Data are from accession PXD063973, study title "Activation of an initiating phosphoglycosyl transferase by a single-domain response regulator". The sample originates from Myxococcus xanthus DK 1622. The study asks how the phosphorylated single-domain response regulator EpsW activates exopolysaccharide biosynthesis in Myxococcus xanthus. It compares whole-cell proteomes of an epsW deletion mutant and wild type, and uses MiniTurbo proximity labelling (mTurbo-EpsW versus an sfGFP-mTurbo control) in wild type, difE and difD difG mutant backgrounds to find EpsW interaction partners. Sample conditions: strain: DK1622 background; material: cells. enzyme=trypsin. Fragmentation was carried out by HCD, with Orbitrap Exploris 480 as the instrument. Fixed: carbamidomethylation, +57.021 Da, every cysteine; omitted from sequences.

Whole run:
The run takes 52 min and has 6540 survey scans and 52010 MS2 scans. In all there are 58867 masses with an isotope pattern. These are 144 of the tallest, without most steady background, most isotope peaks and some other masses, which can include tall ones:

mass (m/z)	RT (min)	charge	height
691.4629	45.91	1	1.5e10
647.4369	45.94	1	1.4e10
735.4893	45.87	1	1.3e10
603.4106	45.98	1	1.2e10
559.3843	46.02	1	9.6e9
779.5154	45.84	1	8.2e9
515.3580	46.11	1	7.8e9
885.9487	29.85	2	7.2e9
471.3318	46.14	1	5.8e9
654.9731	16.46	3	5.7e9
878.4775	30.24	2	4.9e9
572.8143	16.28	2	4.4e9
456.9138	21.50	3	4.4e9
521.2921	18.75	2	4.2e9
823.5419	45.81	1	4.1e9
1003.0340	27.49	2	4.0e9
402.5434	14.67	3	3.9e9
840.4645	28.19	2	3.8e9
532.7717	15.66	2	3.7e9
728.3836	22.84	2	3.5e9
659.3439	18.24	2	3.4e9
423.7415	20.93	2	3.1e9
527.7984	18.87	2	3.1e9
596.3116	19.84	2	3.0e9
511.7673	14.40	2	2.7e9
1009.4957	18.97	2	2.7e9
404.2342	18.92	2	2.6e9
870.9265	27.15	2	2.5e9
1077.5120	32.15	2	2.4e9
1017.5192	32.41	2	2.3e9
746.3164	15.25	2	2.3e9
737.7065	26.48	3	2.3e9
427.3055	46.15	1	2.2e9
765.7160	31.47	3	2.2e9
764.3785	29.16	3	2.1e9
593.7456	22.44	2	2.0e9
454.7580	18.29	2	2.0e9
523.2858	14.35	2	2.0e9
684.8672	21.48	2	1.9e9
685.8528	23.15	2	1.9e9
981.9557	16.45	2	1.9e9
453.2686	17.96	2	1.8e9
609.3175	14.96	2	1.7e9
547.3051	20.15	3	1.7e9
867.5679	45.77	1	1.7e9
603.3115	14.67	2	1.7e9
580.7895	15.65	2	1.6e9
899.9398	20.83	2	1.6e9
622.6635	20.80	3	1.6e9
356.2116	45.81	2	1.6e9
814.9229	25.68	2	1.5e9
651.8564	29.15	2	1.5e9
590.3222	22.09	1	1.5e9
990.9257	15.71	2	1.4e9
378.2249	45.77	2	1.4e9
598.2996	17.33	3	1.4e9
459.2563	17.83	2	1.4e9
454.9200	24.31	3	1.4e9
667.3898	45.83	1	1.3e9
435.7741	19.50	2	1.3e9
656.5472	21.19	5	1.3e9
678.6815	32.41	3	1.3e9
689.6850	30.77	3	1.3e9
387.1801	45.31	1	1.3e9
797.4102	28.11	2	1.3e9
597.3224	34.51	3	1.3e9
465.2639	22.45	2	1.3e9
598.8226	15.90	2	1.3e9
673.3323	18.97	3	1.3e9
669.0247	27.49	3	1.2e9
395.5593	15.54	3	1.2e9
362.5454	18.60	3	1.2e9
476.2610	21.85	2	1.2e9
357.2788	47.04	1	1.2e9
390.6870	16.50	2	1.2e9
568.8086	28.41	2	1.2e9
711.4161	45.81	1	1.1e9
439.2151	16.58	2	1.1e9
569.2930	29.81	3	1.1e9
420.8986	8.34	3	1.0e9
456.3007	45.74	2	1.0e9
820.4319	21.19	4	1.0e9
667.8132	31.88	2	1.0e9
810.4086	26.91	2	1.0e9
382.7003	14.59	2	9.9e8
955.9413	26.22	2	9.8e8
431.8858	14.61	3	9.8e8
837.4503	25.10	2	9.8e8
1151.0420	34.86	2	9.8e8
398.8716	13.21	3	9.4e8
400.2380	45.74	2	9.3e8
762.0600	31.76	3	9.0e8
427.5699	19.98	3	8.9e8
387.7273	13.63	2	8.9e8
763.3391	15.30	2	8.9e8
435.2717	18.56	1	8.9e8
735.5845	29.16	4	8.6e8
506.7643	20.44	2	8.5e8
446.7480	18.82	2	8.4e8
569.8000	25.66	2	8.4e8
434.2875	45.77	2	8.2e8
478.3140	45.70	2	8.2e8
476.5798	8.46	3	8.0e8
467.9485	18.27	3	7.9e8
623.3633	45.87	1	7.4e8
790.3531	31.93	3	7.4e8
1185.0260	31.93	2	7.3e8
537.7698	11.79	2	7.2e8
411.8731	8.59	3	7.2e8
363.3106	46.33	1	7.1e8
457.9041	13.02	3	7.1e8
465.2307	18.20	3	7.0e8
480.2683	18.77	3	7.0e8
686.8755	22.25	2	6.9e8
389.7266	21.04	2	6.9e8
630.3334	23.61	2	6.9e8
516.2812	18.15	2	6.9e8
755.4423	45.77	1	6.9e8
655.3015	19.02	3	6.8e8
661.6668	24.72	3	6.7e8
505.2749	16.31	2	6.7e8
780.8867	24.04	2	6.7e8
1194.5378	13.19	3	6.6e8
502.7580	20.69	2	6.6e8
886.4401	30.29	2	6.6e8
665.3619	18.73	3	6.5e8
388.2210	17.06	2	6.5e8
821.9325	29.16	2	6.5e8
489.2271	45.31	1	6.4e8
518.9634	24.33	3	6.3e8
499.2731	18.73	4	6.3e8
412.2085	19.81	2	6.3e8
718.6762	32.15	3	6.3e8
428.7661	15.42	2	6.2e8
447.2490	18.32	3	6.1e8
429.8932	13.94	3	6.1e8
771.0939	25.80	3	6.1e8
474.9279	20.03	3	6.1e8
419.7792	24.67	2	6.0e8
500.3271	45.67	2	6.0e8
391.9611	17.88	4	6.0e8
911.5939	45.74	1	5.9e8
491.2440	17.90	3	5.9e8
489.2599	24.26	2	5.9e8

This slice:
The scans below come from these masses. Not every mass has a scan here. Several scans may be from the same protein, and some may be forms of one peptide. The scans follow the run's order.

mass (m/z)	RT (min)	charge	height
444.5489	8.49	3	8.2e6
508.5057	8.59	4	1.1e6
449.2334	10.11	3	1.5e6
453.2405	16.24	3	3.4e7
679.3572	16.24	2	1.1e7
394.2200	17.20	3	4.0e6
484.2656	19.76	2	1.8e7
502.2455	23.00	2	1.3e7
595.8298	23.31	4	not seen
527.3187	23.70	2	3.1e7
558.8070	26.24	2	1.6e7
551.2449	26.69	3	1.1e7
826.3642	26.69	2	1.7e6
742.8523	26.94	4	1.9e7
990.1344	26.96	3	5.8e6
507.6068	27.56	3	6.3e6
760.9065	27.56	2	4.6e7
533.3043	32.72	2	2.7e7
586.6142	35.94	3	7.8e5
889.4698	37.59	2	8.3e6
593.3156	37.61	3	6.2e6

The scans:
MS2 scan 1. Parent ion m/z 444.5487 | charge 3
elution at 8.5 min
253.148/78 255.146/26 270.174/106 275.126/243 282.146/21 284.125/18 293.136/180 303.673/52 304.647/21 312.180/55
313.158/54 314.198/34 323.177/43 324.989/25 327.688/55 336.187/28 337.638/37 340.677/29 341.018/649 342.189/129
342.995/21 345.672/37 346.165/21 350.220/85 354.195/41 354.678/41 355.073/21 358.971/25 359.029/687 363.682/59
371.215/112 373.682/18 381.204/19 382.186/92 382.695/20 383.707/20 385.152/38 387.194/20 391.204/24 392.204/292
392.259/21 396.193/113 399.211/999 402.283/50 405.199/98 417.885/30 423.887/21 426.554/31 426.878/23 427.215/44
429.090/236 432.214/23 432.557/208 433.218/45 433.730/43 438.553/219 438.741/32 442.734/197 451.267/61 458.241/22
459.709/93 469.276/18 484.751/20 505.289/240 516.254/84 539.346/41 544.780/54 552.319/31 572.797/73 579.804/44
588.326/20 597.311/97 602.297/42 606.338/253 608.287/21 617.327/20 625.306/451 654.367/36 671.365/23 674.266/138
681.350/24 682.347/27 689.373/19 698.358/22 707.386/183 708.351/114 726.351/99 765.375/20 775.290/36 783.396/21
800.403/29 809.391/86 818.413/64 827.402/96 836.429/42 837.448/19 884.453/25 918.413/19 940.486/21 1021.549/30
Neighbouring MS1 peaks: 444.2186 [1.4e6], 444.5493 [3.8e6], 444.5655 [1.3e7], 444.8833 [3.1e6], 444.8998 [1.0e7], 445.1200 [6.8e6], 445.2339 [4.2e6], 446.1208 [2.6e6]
Candidates:
  QDGFTEDHKVR 0.90
Source protein: Type II/IV secretion system protein (MXAN_3107, Q1D7R3)
Matched peaks:
y6^2	392.204
precursor-H2O^3	438.553
y7^2	442.734
y4^2	270.174
y5^2	327.688
y9^2	544.780
y3	402.283
y7-H2O^2	433.730
y10^2	602.297
y4	539.346
y5	654.367
b7-H2O	775.290
y7	884.453
y6	783.396

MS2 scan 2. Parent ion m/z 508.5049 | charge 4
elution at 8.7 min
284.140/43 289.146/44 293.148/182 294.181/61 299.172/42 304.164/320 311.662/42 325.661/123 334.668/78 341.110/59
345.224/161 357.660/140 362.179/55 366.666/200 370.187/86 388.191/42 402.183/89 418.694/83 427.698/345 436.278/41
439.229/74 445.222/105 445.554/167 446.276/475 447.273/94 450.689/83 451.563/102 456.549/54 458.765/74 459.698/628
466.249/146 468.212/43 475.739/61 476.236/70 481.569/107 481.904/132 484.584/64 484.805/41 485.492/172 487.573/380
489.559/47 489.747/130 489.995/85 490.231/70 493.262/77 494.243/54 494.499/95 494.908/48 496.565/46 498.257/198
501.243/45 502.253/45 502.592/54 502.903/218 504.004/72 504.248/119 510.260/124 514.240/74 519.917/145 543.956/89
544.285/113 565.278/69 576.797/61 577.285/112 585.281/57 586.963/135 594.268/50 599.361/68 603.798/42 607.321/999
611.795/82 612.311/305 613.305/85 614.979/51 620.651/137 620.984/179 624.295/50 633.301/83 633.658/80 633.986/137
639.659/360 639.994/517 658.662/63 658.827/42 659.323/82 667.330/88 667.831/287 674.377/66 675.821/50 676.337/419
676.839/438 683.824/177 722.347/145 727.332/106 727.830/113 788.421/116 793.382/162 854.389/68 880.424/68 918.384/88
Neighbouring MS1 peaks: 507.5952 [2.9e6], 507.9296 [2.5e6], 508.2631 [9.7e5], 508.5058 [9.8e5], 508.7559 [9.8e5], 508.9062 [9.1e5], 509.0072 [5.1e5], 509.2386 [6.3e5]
Candidates:
  GGGTEQREYHKNEVTIGR 0.80
Source protein: Type II/IV secretion system protein (MXAN_3107, Q1D7R3), if the peptide is right
Matched peaks:
y16^3 M+1	639.994
y4	446.276
y16^3	639.659
y15^3 M+1	620.984
b14^2	793.382
y3	345.224
y15^3	620.651
y14^3	586.963
precursor-NH3^4	504.248
y7	788.421
y13^3	543.956
y8^2	458.765
precursor-H2O^4	504.004
y6	674.377
y17^3	658.662
Probably mixed in: FRGHSM(ox)ADPATYR, charge 3, m/z 508.91; its peaks: y3 439.229, b4 498.257, y5 607.321, y6 722.347

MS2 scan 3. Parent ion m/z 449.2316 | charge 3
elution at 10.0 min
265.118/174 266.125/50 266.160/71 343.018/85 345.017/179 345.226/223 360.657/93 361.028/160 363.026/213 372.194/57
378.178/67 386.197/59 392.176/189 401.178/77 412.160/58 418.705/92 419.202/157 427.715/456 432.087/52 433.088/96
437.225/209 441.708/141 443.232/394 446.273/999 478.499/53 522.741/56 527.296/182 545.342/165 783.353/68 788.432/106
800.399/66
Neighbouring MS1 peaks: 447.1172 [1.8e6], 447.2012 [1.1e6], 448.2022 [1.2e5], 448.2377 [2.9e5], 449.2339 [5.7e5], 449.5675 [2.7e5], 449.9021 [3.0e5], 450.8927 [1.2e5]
Candidates:
  EYHKNEVTIGR 0.99
Source protein: Type II/IV secretion system protein (MXAN_3107, Q1D7R3)
Matched peaks:
y4	446.273
precursor-H2O^3	443.232
y3	345.226
b6-H2O^2	392.176
y9^2	527.296
a2	265.118
y5	545.342
b7-H2O^2	441.708
y7	788.432
b6^2	401.178
int. HK	266.160
b6-H2O	783.353
b3-H2O	412.160

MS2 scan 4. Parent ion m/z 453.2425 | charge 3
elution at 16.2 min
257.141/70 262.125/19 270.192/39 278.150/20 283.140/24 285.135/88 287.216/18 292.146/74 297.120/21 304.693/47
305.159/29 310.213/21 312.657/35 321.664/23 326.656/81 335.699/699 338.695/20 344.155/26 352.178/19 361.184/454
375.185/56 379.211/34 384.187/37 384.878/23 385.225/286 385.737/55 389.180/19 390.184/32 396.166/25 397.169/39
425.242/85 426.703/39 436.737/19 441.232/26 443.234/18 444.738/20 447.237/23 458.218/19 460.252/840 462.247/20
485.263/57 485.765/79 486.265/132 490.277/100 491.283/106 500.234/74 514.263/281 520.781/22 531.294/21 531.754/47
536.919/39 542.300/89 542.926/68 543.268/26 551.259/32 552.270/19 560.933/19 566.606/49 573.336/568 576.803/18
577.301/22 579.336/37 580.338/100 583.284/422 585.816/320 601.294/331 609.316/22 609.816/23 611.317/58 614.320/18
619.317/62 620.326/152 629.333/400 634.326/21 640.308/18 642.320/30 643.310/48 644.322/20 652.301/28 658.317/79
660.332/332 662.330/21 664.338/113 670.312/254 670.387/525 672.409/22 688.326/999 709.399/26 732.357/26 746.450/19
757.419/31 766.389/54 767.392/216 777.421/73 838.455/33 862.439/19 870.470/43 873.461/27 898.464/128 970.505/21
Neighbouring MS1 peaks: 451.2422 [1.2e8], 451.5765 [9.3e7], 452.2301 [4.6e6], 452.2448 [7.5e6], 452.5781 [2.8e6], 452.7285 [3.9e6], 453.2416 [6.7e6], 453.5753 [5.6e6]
Candidates:
  RIDESSPLVDAR 0.99
Source protein: Type II/IV secretion system protein (MXAN_3107, Q1D7R3)
Matched peaks:
b6	688.326
y4	460.252
y6^2	335.699
y5	573.336
y6	670.387
y3	361.184
b5-H2O	583.284
a6	660.332
b5	601.294
b3	385.225
b4	514.263
b6-H2O	670.312
a4	486.265
b8	898.464
int. PLVD	425.242
b5-H2O^2	292.146
a8	870.470
b2	270.192
b7-H2O^2	384.187
y7^2	379.211
y7	757.419
y3-NH3	344.155
precursor-H2O^3	447.237
int. PLV	310.213

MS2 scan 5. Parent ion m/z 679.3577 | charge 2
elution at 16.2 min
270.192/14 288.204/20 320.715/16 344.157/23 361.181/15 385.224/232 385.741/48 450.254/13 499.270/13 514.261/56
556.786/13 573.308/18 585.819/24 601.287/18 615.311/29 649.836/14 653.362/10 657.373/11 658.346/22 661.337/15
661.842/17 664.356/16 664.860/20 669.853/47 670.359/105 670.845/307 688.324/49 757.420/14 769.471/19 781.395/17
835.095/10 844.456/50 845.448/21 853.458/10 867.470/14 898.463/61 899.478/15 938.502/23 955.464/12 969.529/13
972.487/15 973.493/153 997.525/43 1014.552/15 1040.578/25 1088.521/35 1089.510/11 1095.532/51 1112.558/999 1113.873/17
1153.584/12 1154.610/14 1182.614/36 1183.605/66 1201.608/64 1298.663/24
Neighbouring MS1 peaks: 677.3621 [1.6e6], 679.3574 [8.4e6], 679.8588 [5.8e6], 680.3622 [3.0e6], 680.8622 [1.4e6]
Same neutral mass as scan 4, in a different charge state and at about the same time. Shared peaks include scan 4's b2, b3, b4, b5, b6, b8, y3 and y7.
Candidates:
  RIDESSPLVDAR 0.99
Source protein: Type II/IV secretion system protein (MXAN_3107, Q1D7R3)
Matched peaks:
b10	1112.558
precursor-NH3^2	670.845
b3	385.224
y9	973.493
precursor-H2O^2	670.359
b11	1183.605
y11	1201.608
b8	898.463
b4	514.261
b10-NH3	1095.532
y8	844.456
b6	688.324
b9	997.525
y10	1088.521
y3-NH3	344.157
b5	601.287
y3	361.181
b2	270.192
y7	757.420
b10^2	556.786
b9^2	499.270
y6-NH3	653.362

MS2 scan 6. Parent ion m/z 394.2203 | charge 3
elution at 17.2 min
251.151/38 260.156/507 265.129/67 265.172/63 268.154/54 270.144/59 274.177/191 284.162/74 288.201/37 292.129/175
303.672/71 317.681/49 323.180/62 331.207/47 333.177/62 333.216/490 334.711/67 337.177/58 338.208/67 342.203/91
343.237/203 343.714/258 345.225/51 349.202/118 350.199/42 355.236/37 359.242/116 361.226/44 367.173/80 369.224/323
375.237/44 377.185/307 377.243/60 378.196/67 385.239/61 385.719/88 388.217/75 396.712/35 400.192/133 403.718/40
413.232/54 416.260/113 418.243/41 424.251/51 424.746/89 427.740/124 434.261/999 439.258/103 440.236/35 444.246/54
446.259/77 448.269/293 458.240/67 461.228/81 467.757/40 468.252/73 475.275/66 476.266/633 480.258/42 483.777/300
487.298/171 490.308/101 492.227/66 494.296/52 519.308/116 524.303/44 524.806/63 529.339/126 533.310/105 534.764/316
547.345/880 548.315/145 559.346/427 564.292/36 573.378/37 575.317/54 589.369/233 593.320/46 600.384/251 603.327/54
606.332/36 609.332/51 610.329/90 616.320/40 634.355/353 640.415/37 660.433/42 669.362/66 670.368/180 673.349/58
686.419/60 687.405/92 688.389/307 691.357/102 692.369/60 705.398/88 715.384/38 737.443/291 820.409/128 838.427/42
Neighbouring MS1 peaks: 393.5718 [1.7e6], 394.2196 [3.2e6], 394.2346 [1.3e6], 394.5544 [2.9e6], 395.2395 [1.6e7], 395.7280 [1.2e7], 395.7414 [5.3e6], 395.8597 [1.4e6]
Candidates:
  GRYVASGFVPK 0.80
Source protein: Type II/IV secretion system protein (MXAN_3107, Q1D7R3), if the peptide is right
Matched peaks:
b4	476.266
y6	634.355
a4	448.269
y3	343.237
b8-H2O	820.409
a3	349.202
b7	691.357
y4	490.308
y7	705.398
precursor-H2O^3	388.217
y9^3	323.180
b7-H2O^2	337.177
b7-H2O	673.349
y6^2	317.681
b8	838.427
b6-H2O	616.320

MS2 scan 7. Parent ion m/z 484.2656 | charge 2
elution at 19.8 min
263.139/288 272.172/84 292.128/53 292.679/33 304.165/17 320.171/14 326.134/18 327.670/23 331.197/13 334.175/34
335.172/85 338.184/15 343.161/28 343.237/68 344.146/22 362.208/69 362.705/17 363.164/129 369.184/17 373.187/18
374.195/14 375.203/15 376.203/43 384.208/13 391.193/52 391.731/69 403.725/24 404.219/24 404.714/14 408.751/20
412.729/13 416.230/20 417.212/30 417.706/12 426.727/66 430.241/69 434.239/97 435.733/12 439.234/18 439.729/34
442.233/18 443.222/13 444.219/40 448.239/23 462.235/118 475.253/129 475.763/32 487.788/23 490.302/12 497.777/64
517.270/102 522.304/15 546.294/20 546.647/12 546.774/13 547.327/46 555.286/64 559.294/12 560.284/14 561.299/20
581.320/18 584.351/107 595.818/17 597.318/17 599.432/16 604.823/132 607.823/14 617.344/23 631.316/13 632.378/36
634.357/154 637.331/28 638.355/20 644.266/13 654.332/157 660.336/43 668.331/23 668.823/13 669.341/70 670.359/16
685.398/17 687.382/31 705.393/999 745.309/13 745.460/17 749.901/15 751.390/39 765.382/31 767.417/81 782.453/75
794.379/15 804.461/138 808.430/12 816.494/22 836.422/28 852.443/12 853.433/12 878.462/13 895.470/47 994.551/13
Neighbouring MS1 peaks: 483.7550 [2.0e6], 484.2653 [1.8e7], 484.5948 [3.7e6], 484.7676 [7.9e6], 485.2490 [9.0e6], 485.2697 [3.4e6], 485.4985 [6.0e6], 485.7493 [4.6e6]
Candidates:
  YVASGFVPK 0.99
Source protein: Type II/IV secretion system protein (MXAN_3107, Q1D7R3)
Matched peaks:
y7	705.393
b2	263.139
y6	634.357
y8	804.461
int. ASGF	363.164
y3	343.237
int. SGF	292.128
y5	547.327
b3	334.175
y7-H2O	687.382
int. GFV	304.165
y4	490.302
Probably mixed in: IEVDVQLHSPSAR, charge 3, m/z 484.26; its peaks: y4 430.241, y5 517.270, y6 654.332, y7 767.417, y8 895.470

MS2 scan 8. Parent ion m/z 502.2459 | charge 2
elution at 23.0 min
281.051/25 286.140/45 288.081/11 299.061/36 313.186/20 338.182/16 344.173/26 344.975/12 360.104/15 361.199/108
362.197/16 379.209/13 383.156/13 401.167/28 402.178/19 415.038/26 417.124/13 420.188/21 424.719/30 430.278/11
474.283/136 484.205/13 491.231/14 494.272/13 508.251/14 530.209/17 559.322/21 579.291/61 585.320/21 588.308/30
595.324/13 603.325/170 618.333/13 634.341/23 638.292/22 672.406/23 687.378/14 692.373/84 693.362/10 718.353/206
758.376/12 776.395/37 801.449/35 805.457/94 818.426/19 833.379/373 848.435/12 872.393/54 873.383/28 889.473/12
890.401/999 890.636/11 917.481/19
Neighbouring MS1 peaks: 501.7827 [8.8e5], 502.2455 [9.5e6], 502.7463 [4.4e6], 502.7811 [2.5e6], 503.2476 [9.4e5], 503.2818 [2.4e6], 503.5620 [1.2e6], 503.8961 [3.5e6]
Candidates:
  LGDDELWR 0.99
Source protein: Type II/IV secretion system protein (MXAN_3107, Q1D7R3)
Matched peaks:
y7	890.401
y6	833.379
y5	718.353
y4	603.325
y3	474.283
y2	361.199
y7-H2O	872.393
b3	286.140
y7-NH3	873.383
b4	401.167
y2-NH3	344.173
y4-H2O	585.320
b5	530.209
int. DDE	360.104
b4-H2O	383.156
int. GDDE	417.124
int. GDD	288.081

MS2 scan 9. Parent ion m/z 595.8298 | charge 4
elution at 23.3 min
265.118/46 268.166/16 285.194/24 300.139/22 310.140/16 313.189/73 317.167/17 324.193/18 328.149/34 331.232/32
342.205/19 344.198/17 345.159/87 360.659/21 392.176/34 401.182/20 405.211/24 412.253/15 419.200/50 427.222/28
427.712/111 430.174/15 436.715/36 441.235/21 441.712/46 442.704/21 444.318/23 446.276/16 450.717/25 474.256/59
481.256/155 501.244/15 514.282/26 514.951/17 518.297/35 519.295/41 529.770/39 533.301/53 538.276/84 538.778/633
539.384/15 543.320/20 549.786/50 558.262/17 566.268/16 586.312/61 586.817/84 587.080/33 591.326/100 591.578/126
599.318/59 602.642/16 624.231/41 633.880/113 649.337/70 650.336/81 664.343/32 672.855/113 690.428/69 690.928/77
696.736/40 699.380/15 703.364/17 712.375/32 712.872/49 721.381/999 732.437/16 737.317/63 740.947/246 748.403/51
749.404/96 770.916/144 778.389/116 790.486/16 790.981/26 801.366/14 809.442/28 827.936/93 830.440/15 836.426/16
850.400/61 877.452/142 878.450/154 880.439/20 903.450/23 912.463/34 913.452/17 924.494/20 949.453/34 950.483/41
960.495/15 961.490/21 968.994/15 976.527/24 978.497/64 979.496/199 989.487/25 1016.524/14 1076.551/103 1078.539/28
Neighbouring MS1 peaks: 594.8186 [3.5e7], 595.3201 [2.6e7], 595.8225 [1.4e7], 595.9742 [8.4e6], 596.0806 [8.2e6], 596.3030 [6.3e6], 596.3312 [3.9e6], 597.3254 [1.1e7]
Candidates:
  EYHKNEVTIGRLPGNDIILAK 0.99
Source protein: Type II/IV secretion system protein (MXAN_3107, Q1D7R3)
Matched peaks:
y14^2	740.947
precursor-NH3^4	591.578
y12^2	633.880
precursor-H2O^4	591.326
y13^2 M+1	690.928
y13^2	690.428
b12-NH3^2 M+1	712.872
b7-H2O^2	441.712
a2	265.118
y19^3	696.736
b16^2	912.463
b5-NH3^2	328.149
b6-H2O^2	392.176
b12-NH3^2	712.375
y3	331.232
b11^2	664.343
y15^2 M+1	790.981
b7^2	450.717
y4	444.318
b16-H2O^2	903.450
b6^2	401.182
b4	558.262
y14-NH3^2	732.437
y15^2	790.486
b17-NH3^2	960.495
b8^2	501.244
b17^2	968.994
b3	430.174
b6	801.366
b18-H2O^2	1016.524

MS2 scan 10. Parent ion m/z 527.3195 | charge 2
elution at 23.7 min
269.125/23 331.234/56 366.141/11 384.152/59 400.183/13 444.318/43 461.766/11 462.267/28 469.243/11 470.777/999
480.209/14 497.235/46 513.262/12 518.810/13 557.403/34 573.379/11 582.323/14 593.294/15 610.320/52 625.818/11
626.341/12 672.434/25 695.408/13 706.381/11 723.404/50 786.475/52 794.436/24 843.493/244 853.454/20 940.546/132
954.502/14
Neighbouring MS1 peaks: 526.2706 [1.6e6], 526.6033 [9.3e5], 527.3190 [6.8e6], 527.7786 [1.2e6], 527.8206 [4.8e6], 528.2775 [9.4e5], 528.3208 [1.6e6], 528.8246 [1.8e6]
Candidates:
  LPGNDIILAK 0.99
Source protein: Type II/IV secretion system protein (MXAN_3107, Q1D7R3)
Matched peaks:
y9^2	470.777
y8	843.493
y9	940.546
int. PGND	384.152
y3	331.234
b6	610.320
y7	786.475
b7	723.404
b5	497.235
y4	444.318
y5	557.403
y9-NH3^2	462.267
y6	672.434
int. PGN	269.125
b6-NH3	593.294
b5-NH3	480.209
a6	582.323
int. GNDI	400.183
a7	695.408
precursor-NH3^2	518.810
a5	469.243
b7-NH3	706.381

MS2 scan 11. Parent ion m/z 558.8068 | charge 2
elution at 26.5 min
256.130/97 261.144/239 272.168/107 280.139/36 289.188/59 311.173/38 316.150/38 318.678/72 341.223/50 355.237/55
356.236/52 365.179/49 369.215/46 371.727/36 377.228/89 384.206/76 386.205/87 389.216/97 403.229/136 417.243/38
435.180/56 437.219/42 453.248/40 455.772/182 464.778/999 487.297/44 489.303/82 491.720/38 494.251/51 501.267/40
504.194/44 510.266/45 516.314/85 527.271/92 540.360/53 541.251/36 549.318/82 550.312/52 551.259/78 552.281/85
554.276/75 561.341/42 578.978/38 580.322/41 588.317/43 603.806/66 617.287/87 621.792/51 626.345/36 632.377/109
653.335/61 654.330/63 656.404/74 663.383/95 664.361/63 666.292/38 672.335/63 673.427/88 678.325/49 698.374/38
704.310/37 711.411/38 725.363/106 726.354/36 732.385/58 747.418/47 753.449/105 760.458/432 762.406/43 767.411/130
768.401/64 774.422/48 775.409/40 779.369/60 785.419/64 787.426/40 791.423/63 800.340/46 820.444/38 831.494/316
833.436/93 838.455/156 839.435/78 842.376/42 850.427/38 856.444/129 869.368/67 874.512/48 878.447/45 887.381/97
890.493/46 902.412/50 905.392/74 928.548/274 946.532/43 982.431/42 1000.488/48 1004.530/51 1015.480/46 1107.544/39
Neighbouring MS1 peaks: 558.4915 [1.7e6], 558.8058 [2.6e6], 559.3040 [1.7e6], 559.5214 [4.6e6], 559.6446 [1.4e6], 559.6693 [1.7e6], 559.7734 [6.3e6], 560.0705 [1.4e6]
Candidates:
  GMPASLASALAK 0.90
Source protein: Type II/IV secretion system protein (MXAN_3107, Q1D7R3)
Matched peaks:
y10^2	464.778
y8	760.458
y9	831.494
y10	928.548
y10-H2O^2	455.772
int. PAS	256.130
y7	673.427
y5	489.303
y7-NH3	656.404
int. PASL	369.215
y8-H2O^2	371.727

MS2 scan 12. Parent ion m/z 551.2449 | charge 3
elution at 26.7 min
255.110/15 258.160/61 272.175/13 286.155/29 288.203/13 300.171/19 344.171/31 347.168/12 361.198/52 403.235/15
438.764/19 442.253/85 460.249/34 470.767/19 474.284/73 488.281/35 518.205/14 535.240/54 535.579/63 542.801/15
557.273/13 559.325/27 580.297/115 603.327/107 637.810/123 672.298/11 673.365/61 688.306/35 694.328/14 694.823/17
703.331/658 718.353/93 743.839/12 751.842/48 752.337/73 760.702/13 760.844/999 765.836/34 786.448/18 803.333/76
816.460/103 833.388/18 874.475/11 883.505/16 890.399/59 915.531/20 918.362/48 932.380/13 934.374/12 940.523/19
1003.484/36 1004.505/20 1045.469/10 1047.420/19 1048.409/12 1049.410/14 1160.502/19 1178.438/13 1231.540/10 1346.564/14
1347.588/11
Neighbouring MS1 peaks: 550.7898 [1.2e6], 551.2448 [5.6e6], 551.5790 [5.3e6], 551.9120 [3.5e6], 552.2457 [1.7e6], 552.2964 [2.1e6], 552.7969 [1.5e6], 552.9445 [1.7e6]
Relative to scan 8, the neutral mass is about 648.24 Da heavier. Recurring here: scan 8's y2, y3, y4, y5, y6 and y7. Moved by the same mass: that scan's b3 to 934.374 (b8 here), b4 to 1049.410 (b9 here), b5 to 1178.438 (b10 here).
Candidates:
  MDMDRLGDDELWR 0.99
Source protein: Type II/IV secretion system protein (MXAN_3107, Q1D7R3)
Matched peaks:
y12^2	760.844
y11^2	703.331
y10^2	637.810
y9^2	580.297
y4	603.327
y5	718.353
y12-NH3^2	752.337
y3	474.284
y7	890.399
y2	361.198
y12-H2O^2	751.842
y8	1003.484
y2-NH3	344.171
int. LW	300.171
y6	833.388
y11-NH3^2	694.823
b9	1049.410
y11-H2O^2	694.328
int. DMDR	518.205
int. LW-CO	272.175
b10	1178.438
b8	934.374

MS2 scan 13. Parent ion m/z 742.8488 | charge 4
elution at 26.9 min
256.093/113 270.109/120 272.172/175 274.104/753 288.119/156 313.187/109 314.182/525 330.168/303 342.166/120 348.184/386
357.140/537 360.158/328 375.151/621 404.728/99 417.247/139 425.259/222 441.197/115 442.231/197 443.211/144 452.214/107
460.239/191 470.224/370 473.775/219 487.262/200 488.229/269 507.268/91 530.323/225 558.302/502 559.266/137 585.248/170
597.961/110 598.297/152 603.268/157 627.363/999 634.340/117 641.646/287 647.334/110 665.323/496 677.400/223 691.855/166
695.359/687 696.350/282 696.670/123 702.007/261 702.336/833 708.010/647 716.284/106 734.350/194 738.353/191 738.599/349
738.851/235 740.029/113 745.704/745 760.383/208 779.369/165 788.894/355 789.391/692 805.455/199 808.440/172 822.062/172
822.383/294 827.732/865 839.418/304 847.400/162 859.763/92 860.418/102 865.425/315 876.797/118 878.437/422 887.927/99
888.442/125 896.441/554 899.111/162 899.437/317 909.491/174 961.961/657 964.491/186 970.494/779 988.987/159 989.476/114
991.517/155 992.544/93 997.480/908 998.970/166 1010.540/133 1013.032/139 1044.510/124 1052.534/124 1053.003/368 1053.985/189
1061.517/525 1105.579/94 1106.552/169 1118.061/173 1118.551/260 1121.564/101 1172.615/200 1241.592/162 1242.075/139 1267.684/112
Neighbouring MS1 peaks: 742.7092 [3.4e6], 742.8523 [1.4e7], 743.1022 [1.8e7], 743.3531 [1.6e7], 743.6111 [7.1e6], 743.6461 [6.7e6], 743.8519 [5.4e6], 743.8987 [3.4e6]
Candidates:
  SGETLDMLQAMNTGHDGSLTTLHANTPR 0.90
Source protein: Type II/IV secretion system protein (MXAN_3107, Q1D7R3)
Matched peaks:
y19^2	997.480
y23^3	827.732
b3	274.104
y21^3	745.704
y22^3	789.391
y6	695.359
y18^2	961.961
y20^3	708.010
b4	375.151
y17^2	896.441
b4-H2O	357.140
y20^2	1061.517
y5	558.302
y19^3	665.323
y6^2	348.184
b5-H2O	470.224
y20-NH3^2	1053.003
y15^2	788.894
precursor-NH3^4	738.599
int. LDM	360.158
y25^3 M+1	899.437
y24^3	865.425
y16^2	839.418
int. TLD	330.168
y18^3	641.646
b5	488.229
precursor-NH3^4 M+1	738.851
y14^2	760.383
y4	487.262
a5	460.239
precursor-H2O^4	738.353
y2	272.172
y8	909.491
y21^2	1118.061
y7	808.440
b6-H2O	585.248
y13^2	691.855
y25^3	899.111
b8	847.400
b24^2	1241.592
b6	603.268
int. GET	288.119
y17^3 M+1	598.297
y9	1010.540
int. GET-H2O	270.109
y12^2	634.340
b3-H2O	256.093
y12	1267.684
y17^3	597.961
int. LQA	313.187
b7-H2O	716.284
y17-NH3^2	887.927
y7^2	404.728
y9-H2O	992.544
y14^3	507.268

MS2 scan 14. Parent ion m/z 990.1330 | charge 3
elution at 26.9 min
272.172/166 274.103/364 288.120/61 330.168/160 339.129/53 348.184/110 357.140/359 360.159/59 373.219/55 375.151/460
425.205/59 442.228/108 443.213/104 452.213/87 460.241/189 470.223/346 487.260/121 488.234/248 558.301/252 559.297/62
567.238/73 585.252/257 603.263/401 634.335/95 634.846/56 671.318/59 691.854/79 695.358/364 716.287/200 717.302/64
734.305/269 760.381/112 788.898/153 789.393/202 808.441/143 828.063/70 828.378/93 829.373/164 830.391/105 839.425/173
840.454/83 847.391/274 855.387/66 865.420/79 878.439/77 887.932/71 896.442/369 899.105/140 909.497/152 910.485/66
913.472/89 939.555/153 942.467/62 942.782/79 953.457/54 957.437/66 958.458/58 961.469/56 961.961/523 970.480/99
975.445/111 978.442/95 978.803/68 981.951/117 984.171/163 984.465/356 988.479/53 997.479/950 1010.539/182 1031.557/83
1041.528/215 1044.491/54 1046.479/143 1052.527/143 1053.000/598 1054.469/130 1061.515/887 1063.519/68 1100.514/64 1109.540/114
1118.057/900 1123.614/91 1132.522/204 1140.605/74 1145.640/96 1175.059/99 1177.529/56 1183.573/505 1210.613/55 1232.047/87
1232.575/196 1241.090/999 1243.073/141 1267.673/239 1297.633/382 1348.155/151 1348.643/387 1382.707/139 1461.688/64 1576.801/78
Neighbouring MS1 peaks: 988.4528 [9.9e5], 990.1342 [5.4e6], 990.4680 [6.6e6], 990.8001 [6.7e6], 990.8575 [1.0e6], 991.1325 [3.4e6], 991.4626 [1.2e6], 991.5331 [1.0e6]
The same neutral mass as scan 13, in a different charge state and at about the same time. Recurring here: that scan's y15^2, y16^2, y17^2, y18^2, y19^2, y20^2, y21^2 and y25^3.
Candidates:
  SGETLDMLQAMNTGHDGSLTTLHANTPR 0.99
Source protein: Type II/IV secretion system protein (MXAN_3107, Q1D7R3)
Matched peaks:
y23^2	1241.090
y19^2	997.479
y21^2	1118.057
y20^2	1061.515
y20-NH3^2	1053.000
y18^2	961.961
y22^2	1183.573
b4	375.151
b6	603.263
y24^2	1297.633
y17^2	896.442
b3	274.103
y6	695.358
b4-H2O	357.140
precursor-NH3^3	984.465
b5-H2O	470.223
b8	847.391
b7	734.305
b6-H2O	585.252
y5	558.301
b5	488.234
y12	1267.673
y15^2 M+1	789.393
b7-H2O	716.287
b24-H2O^2	1232.575
a5	460.241
y9	1010.539
y16^2	839.425
y2	272.172
b8-H2O	829.373
int. TLD	330.168
y15^2	788.898
y8	909.497
y25^2	1348.155
b10	1046.479
y7	808.441
y25^3	899.105
y13	1382.707
y4	487.260
y21-NH3^2	1109.540
y14^2	760.381
b9	975.445
y6^2	348.184
y22-NH3^2	1175.059
y12^2	634.335
y10	1123.614
y13^2	691.854
y15	1576.801
y17-NH3^2	887.932
b9-H2O	957.437
int. GET	288.120
int. LDM	360.159
b11	1177.529
y3	373.219
y18-NH3^2	953.457
y19-H2O^2	988.479

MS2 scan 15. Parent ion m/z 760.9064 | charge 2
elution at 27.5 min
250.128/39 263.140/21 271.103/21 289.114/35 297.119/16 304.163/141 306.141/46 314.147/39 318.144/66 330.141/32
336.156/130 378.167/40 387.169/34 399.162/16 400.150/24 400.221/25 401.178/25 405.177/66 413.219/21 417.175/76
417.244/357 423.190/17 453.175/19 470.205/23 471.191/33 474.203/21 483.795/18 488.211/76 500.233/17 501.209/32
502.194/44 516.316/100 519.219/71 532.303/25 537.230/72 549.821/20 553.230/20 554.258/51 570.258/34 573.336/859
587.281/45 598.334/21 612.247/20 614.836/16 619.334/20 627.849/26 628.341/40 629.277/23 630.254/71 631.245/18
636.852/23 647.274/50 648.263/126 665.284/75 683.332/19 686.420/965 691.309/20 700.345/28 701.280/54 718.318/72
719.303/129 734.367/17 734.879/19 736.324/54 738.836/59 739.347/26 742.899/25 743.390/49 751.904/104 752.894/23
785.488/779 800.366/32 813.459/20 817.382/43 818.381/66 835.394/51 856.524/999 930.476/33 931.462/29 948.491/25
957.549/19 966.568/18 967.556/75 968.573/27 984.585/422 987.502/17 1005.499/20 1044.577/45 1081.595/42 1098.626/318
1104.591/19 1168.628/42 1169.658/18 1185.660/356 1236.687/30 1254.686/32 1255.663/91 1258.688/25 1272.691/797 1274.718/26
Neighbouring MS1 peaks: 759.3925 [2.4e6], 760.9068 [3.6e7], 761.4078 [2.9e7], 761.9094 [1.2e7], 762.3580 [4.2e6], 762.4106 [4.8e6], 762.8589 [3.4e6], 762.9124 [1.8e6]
Candidates:
  TFSSNQAVLGVIER 0.99
Source protein: Type II/IV secretion system protein (MXAN_3107, Q1D7R3)
Matched peaks:
y8	856.524
y6	686.420
y5	573.336
y12	1272.691
y7	785.488
y9	984.585
y3	417.244
y11	1185.660
y10	1098.626
y2	304.163
b3	336.156
b7-NH3	719.303
b6-NH3	648.263
precursor-H2O^2	751.904
y4	516.316
y12-NH3	1255.663
int. SSNQ	417.175
y9-NH3	967.556
b6	665.284
b5	537.230
b7-H2O	718.318
b5-H2O	519.219
b3-H2O	318.144
b4-H2O	405.177
b7	736.324
b8	835.394
b6-H2O	647.274
b8-H2O	817.382
y10-NH3	1081.595
y11-NH3	1168.628
y12-NH3^2	628.341
int. NQA	314.147
int. SSN	289.114
b9-H2O	930.476
int. SNQ	330.141
y12-H2O	1254.686
b9-NH3	931.462
y12-H2O^2	627.849
y3-NH3	400.221
int. SNQA	401.178
y12^2	636.852
int. SSN-H2O	271.103
b10	1005.499
y10^2	549.821
y9-H2O^2	483.795
y9-H2O	966.568
b4	423.190

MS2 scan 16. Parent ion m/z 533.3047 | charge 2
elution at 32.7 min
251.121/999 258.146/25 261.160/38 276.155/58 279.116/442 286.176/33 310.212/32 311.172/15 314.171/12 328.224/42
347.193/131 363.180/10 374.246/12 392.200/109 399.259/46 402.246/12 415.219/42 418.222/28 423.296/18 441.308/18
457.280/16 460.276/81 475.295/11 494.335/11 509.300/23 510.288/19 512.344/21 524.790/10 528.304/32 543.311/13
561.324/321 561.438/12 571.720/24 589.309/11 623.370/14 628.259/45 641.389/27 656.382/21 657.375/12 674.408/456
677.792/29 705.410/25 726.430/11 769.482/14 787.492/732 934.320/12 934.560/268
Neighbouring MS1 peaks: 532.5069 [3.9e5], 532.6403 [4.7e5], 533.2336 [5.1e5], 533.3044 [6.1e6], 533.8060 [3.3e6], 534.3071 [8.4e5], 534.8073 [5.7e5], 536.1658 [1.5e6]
Candidates:
  MFLITLAEK 0.99
Source protein: Type II/IV secretion system protein (MXAN_3107, Q1D7R3)
Matched peaks:
a2	251.121
y7	787.492
y6	674.408
b2	279.116
y5	561.324
y8	934.560
y3	347.193
b3	392.200
y4	460.276
y2	276.155
int. ITLA	399.259
int. LIT	328.224
int. TLAE	415.219
int. FL	261.160
int. TLA	286.176
int. LIT-H2O	310.212
y2-H2O	258.146
int. LITL	441.308
y7-H2O	769.482
y5-H2O	543.311
int. FLI	374.246
int. LAE	314.171
y6-NH3	657.375
int. FLIT	475.295
precursor-NH3^2	524.790

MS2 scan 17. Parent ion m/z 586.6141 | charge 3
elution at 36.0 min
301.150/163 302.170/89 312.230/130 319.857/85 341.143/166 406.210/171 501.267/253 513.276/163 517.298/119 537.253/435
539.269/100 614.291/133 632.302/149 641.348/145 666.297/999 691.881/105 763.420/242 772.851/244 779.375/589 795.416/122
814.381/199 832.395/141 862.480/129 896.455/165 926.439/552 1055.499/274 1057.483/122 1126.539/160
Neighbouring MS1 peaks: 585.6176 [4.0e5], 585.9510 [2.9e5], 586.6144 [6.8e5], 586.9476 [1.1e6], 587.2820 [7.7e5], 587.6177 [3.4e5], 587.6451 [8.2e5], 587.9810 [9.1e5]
Candidates:
  TVTAQMAEFLEMCVK 0.99
Source protein: Type II/IV secretion system protein (MXAN_3107, Q1D7R3)
Matched peaks:
y5	666.297
y6	779.375
y7	926.439
y4	537.253
y8	1055.499
b5	501.267
b8-H2O	814.381
y3	406.210
int. TAQ	301.150
y9	1126.539
b6	632.302
b8	832.395
b6-H2O	614.291
b3	302.170

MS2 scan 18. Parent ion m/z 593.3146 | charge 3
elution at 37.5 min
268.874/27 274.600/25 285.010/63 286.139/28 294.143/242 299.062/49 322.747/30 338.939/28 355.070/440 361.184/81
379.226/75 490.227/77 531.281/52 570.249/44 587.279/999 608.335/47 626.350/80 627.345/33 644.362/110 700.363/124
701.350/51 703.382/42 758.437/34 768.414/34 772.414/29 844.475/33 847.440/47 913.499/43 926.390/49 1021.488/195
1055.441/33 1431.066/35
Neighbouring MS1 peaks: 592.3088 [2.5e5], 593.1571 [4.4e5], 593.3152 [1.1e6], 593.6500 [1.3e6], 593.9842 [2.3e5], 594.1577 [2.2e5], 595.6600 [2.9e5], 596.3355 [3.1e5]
Candidates:
  TTTLNIISSFIPEGER 0.99
Source protein: Type II/IV secretion system protein (MXAN_3107, Q1D7R3)
Matched peaks:
y5	587.279
y5^2	294.143
y9	1021.488
y6	700.363
b6	644.362
y3	361.184
b6-H2O	626.350
y4	490.227
b5	531.281
y7	847.440
y5-NH3	570.249
b9-H2O	913.499
b8	844.475
b3-H2O	286.139

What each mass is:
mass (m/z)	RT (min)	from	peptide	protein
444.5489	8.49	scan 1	QDGFTEDHKVR	Type II/IV secretion system protein (Q1D7R3)
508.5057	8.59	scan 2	GGGTEQREYHKNEVTIGR (uncertain)	Type II/IV secretion system protein (Q1D7R3), if the peptide is right
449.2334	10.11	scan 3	EYHKNEVTIGR	Type II/IV secretion system protein (Q1D7R3)
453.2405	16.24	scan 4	RIDESSPLVDAR	Type II/IV secretion system protein (Q1D7R3)
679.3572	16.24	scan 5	RIDESSPLVDAR	Type II/IV secretion system protein (Q1D7R3)
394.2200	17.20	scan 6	GRYVASGFVPK (uncertain)	Type II/IV secretion system protein (Q1D7R3), if the peptide is right
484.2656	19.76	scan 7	YVASGFVPK	Type II/IV secretion system protein (Q1D7R3)
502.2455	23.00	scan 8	LGDDELWR	Type II/IV secretion system protein (Q1D7R3)
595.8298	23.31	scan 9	EYHKNEVTIGRLPGNDIILAK	Type II/IV secretion system protein (Q1D7R3)
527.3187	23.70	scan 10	LPGNDIILAK	Type II/IV secretion system protein (Q1D7R3)
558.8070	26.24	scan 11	GMPASLASALAK	Type II/IV secretion system protein (Q1D7R3)
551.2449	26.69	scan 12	MDMDRLGDDELWR	Type II/IV secretion system protein (Q1D7R3)
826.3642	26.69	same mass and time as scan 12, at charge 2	MDMDRLGDDELWR	Type II/IV secretion system protein (Q1D7R3)
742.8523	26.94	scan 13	SGETLDMLQAMNTGHDGSLTTLHANTPR	Type II/IV secretion system protein (Q1D7R3)
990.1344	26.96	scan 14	SGETLDMLQAMNTGHDGSLTTLHANTPR	Type II/IV secretion system protein (Q1D7R3)
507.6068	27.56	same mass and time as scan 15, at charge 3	TFSSNQAVLGVIER	Type II/IV secretion system protein (Q1D7R3)
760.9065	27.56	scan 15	TFSSNQAVLGVIER	Type II/IV secretion system protein (Q1D7R3)
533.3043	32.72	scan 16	MFLITLAEK	Type II/IV secretion system protein (Q1D7R3)
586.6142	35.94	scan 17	TVTAQMAEFLEMCVK	Type II/IV secretion system protein (Q1D7R3)
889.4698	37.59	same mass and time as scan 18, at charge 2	TTTLNIISSFIPEGER	Type II/IV secretion system protein (Q1D7R3)
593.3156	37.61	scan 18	TTTLNIISSFIPEGER	Type II/IV secretion system protein (Q1D7R3)

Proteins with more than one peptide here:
- Scans 1, 3, 4, 5, 7, 8, 9, 10, 11, 12, 13, 14, 15, 16, 17 and 18: 14 peptides of Type II/IV secretion system protein (MXAN_3107, Q1D7R3). These scans cover residues 1-9, 17-37, 151-162, 194-206, 282-295, 303-314, 355-369, 385-400, 457-484, 554-564 and 567-575 of its 595 residues. Scans 2 and 6 may belong here too.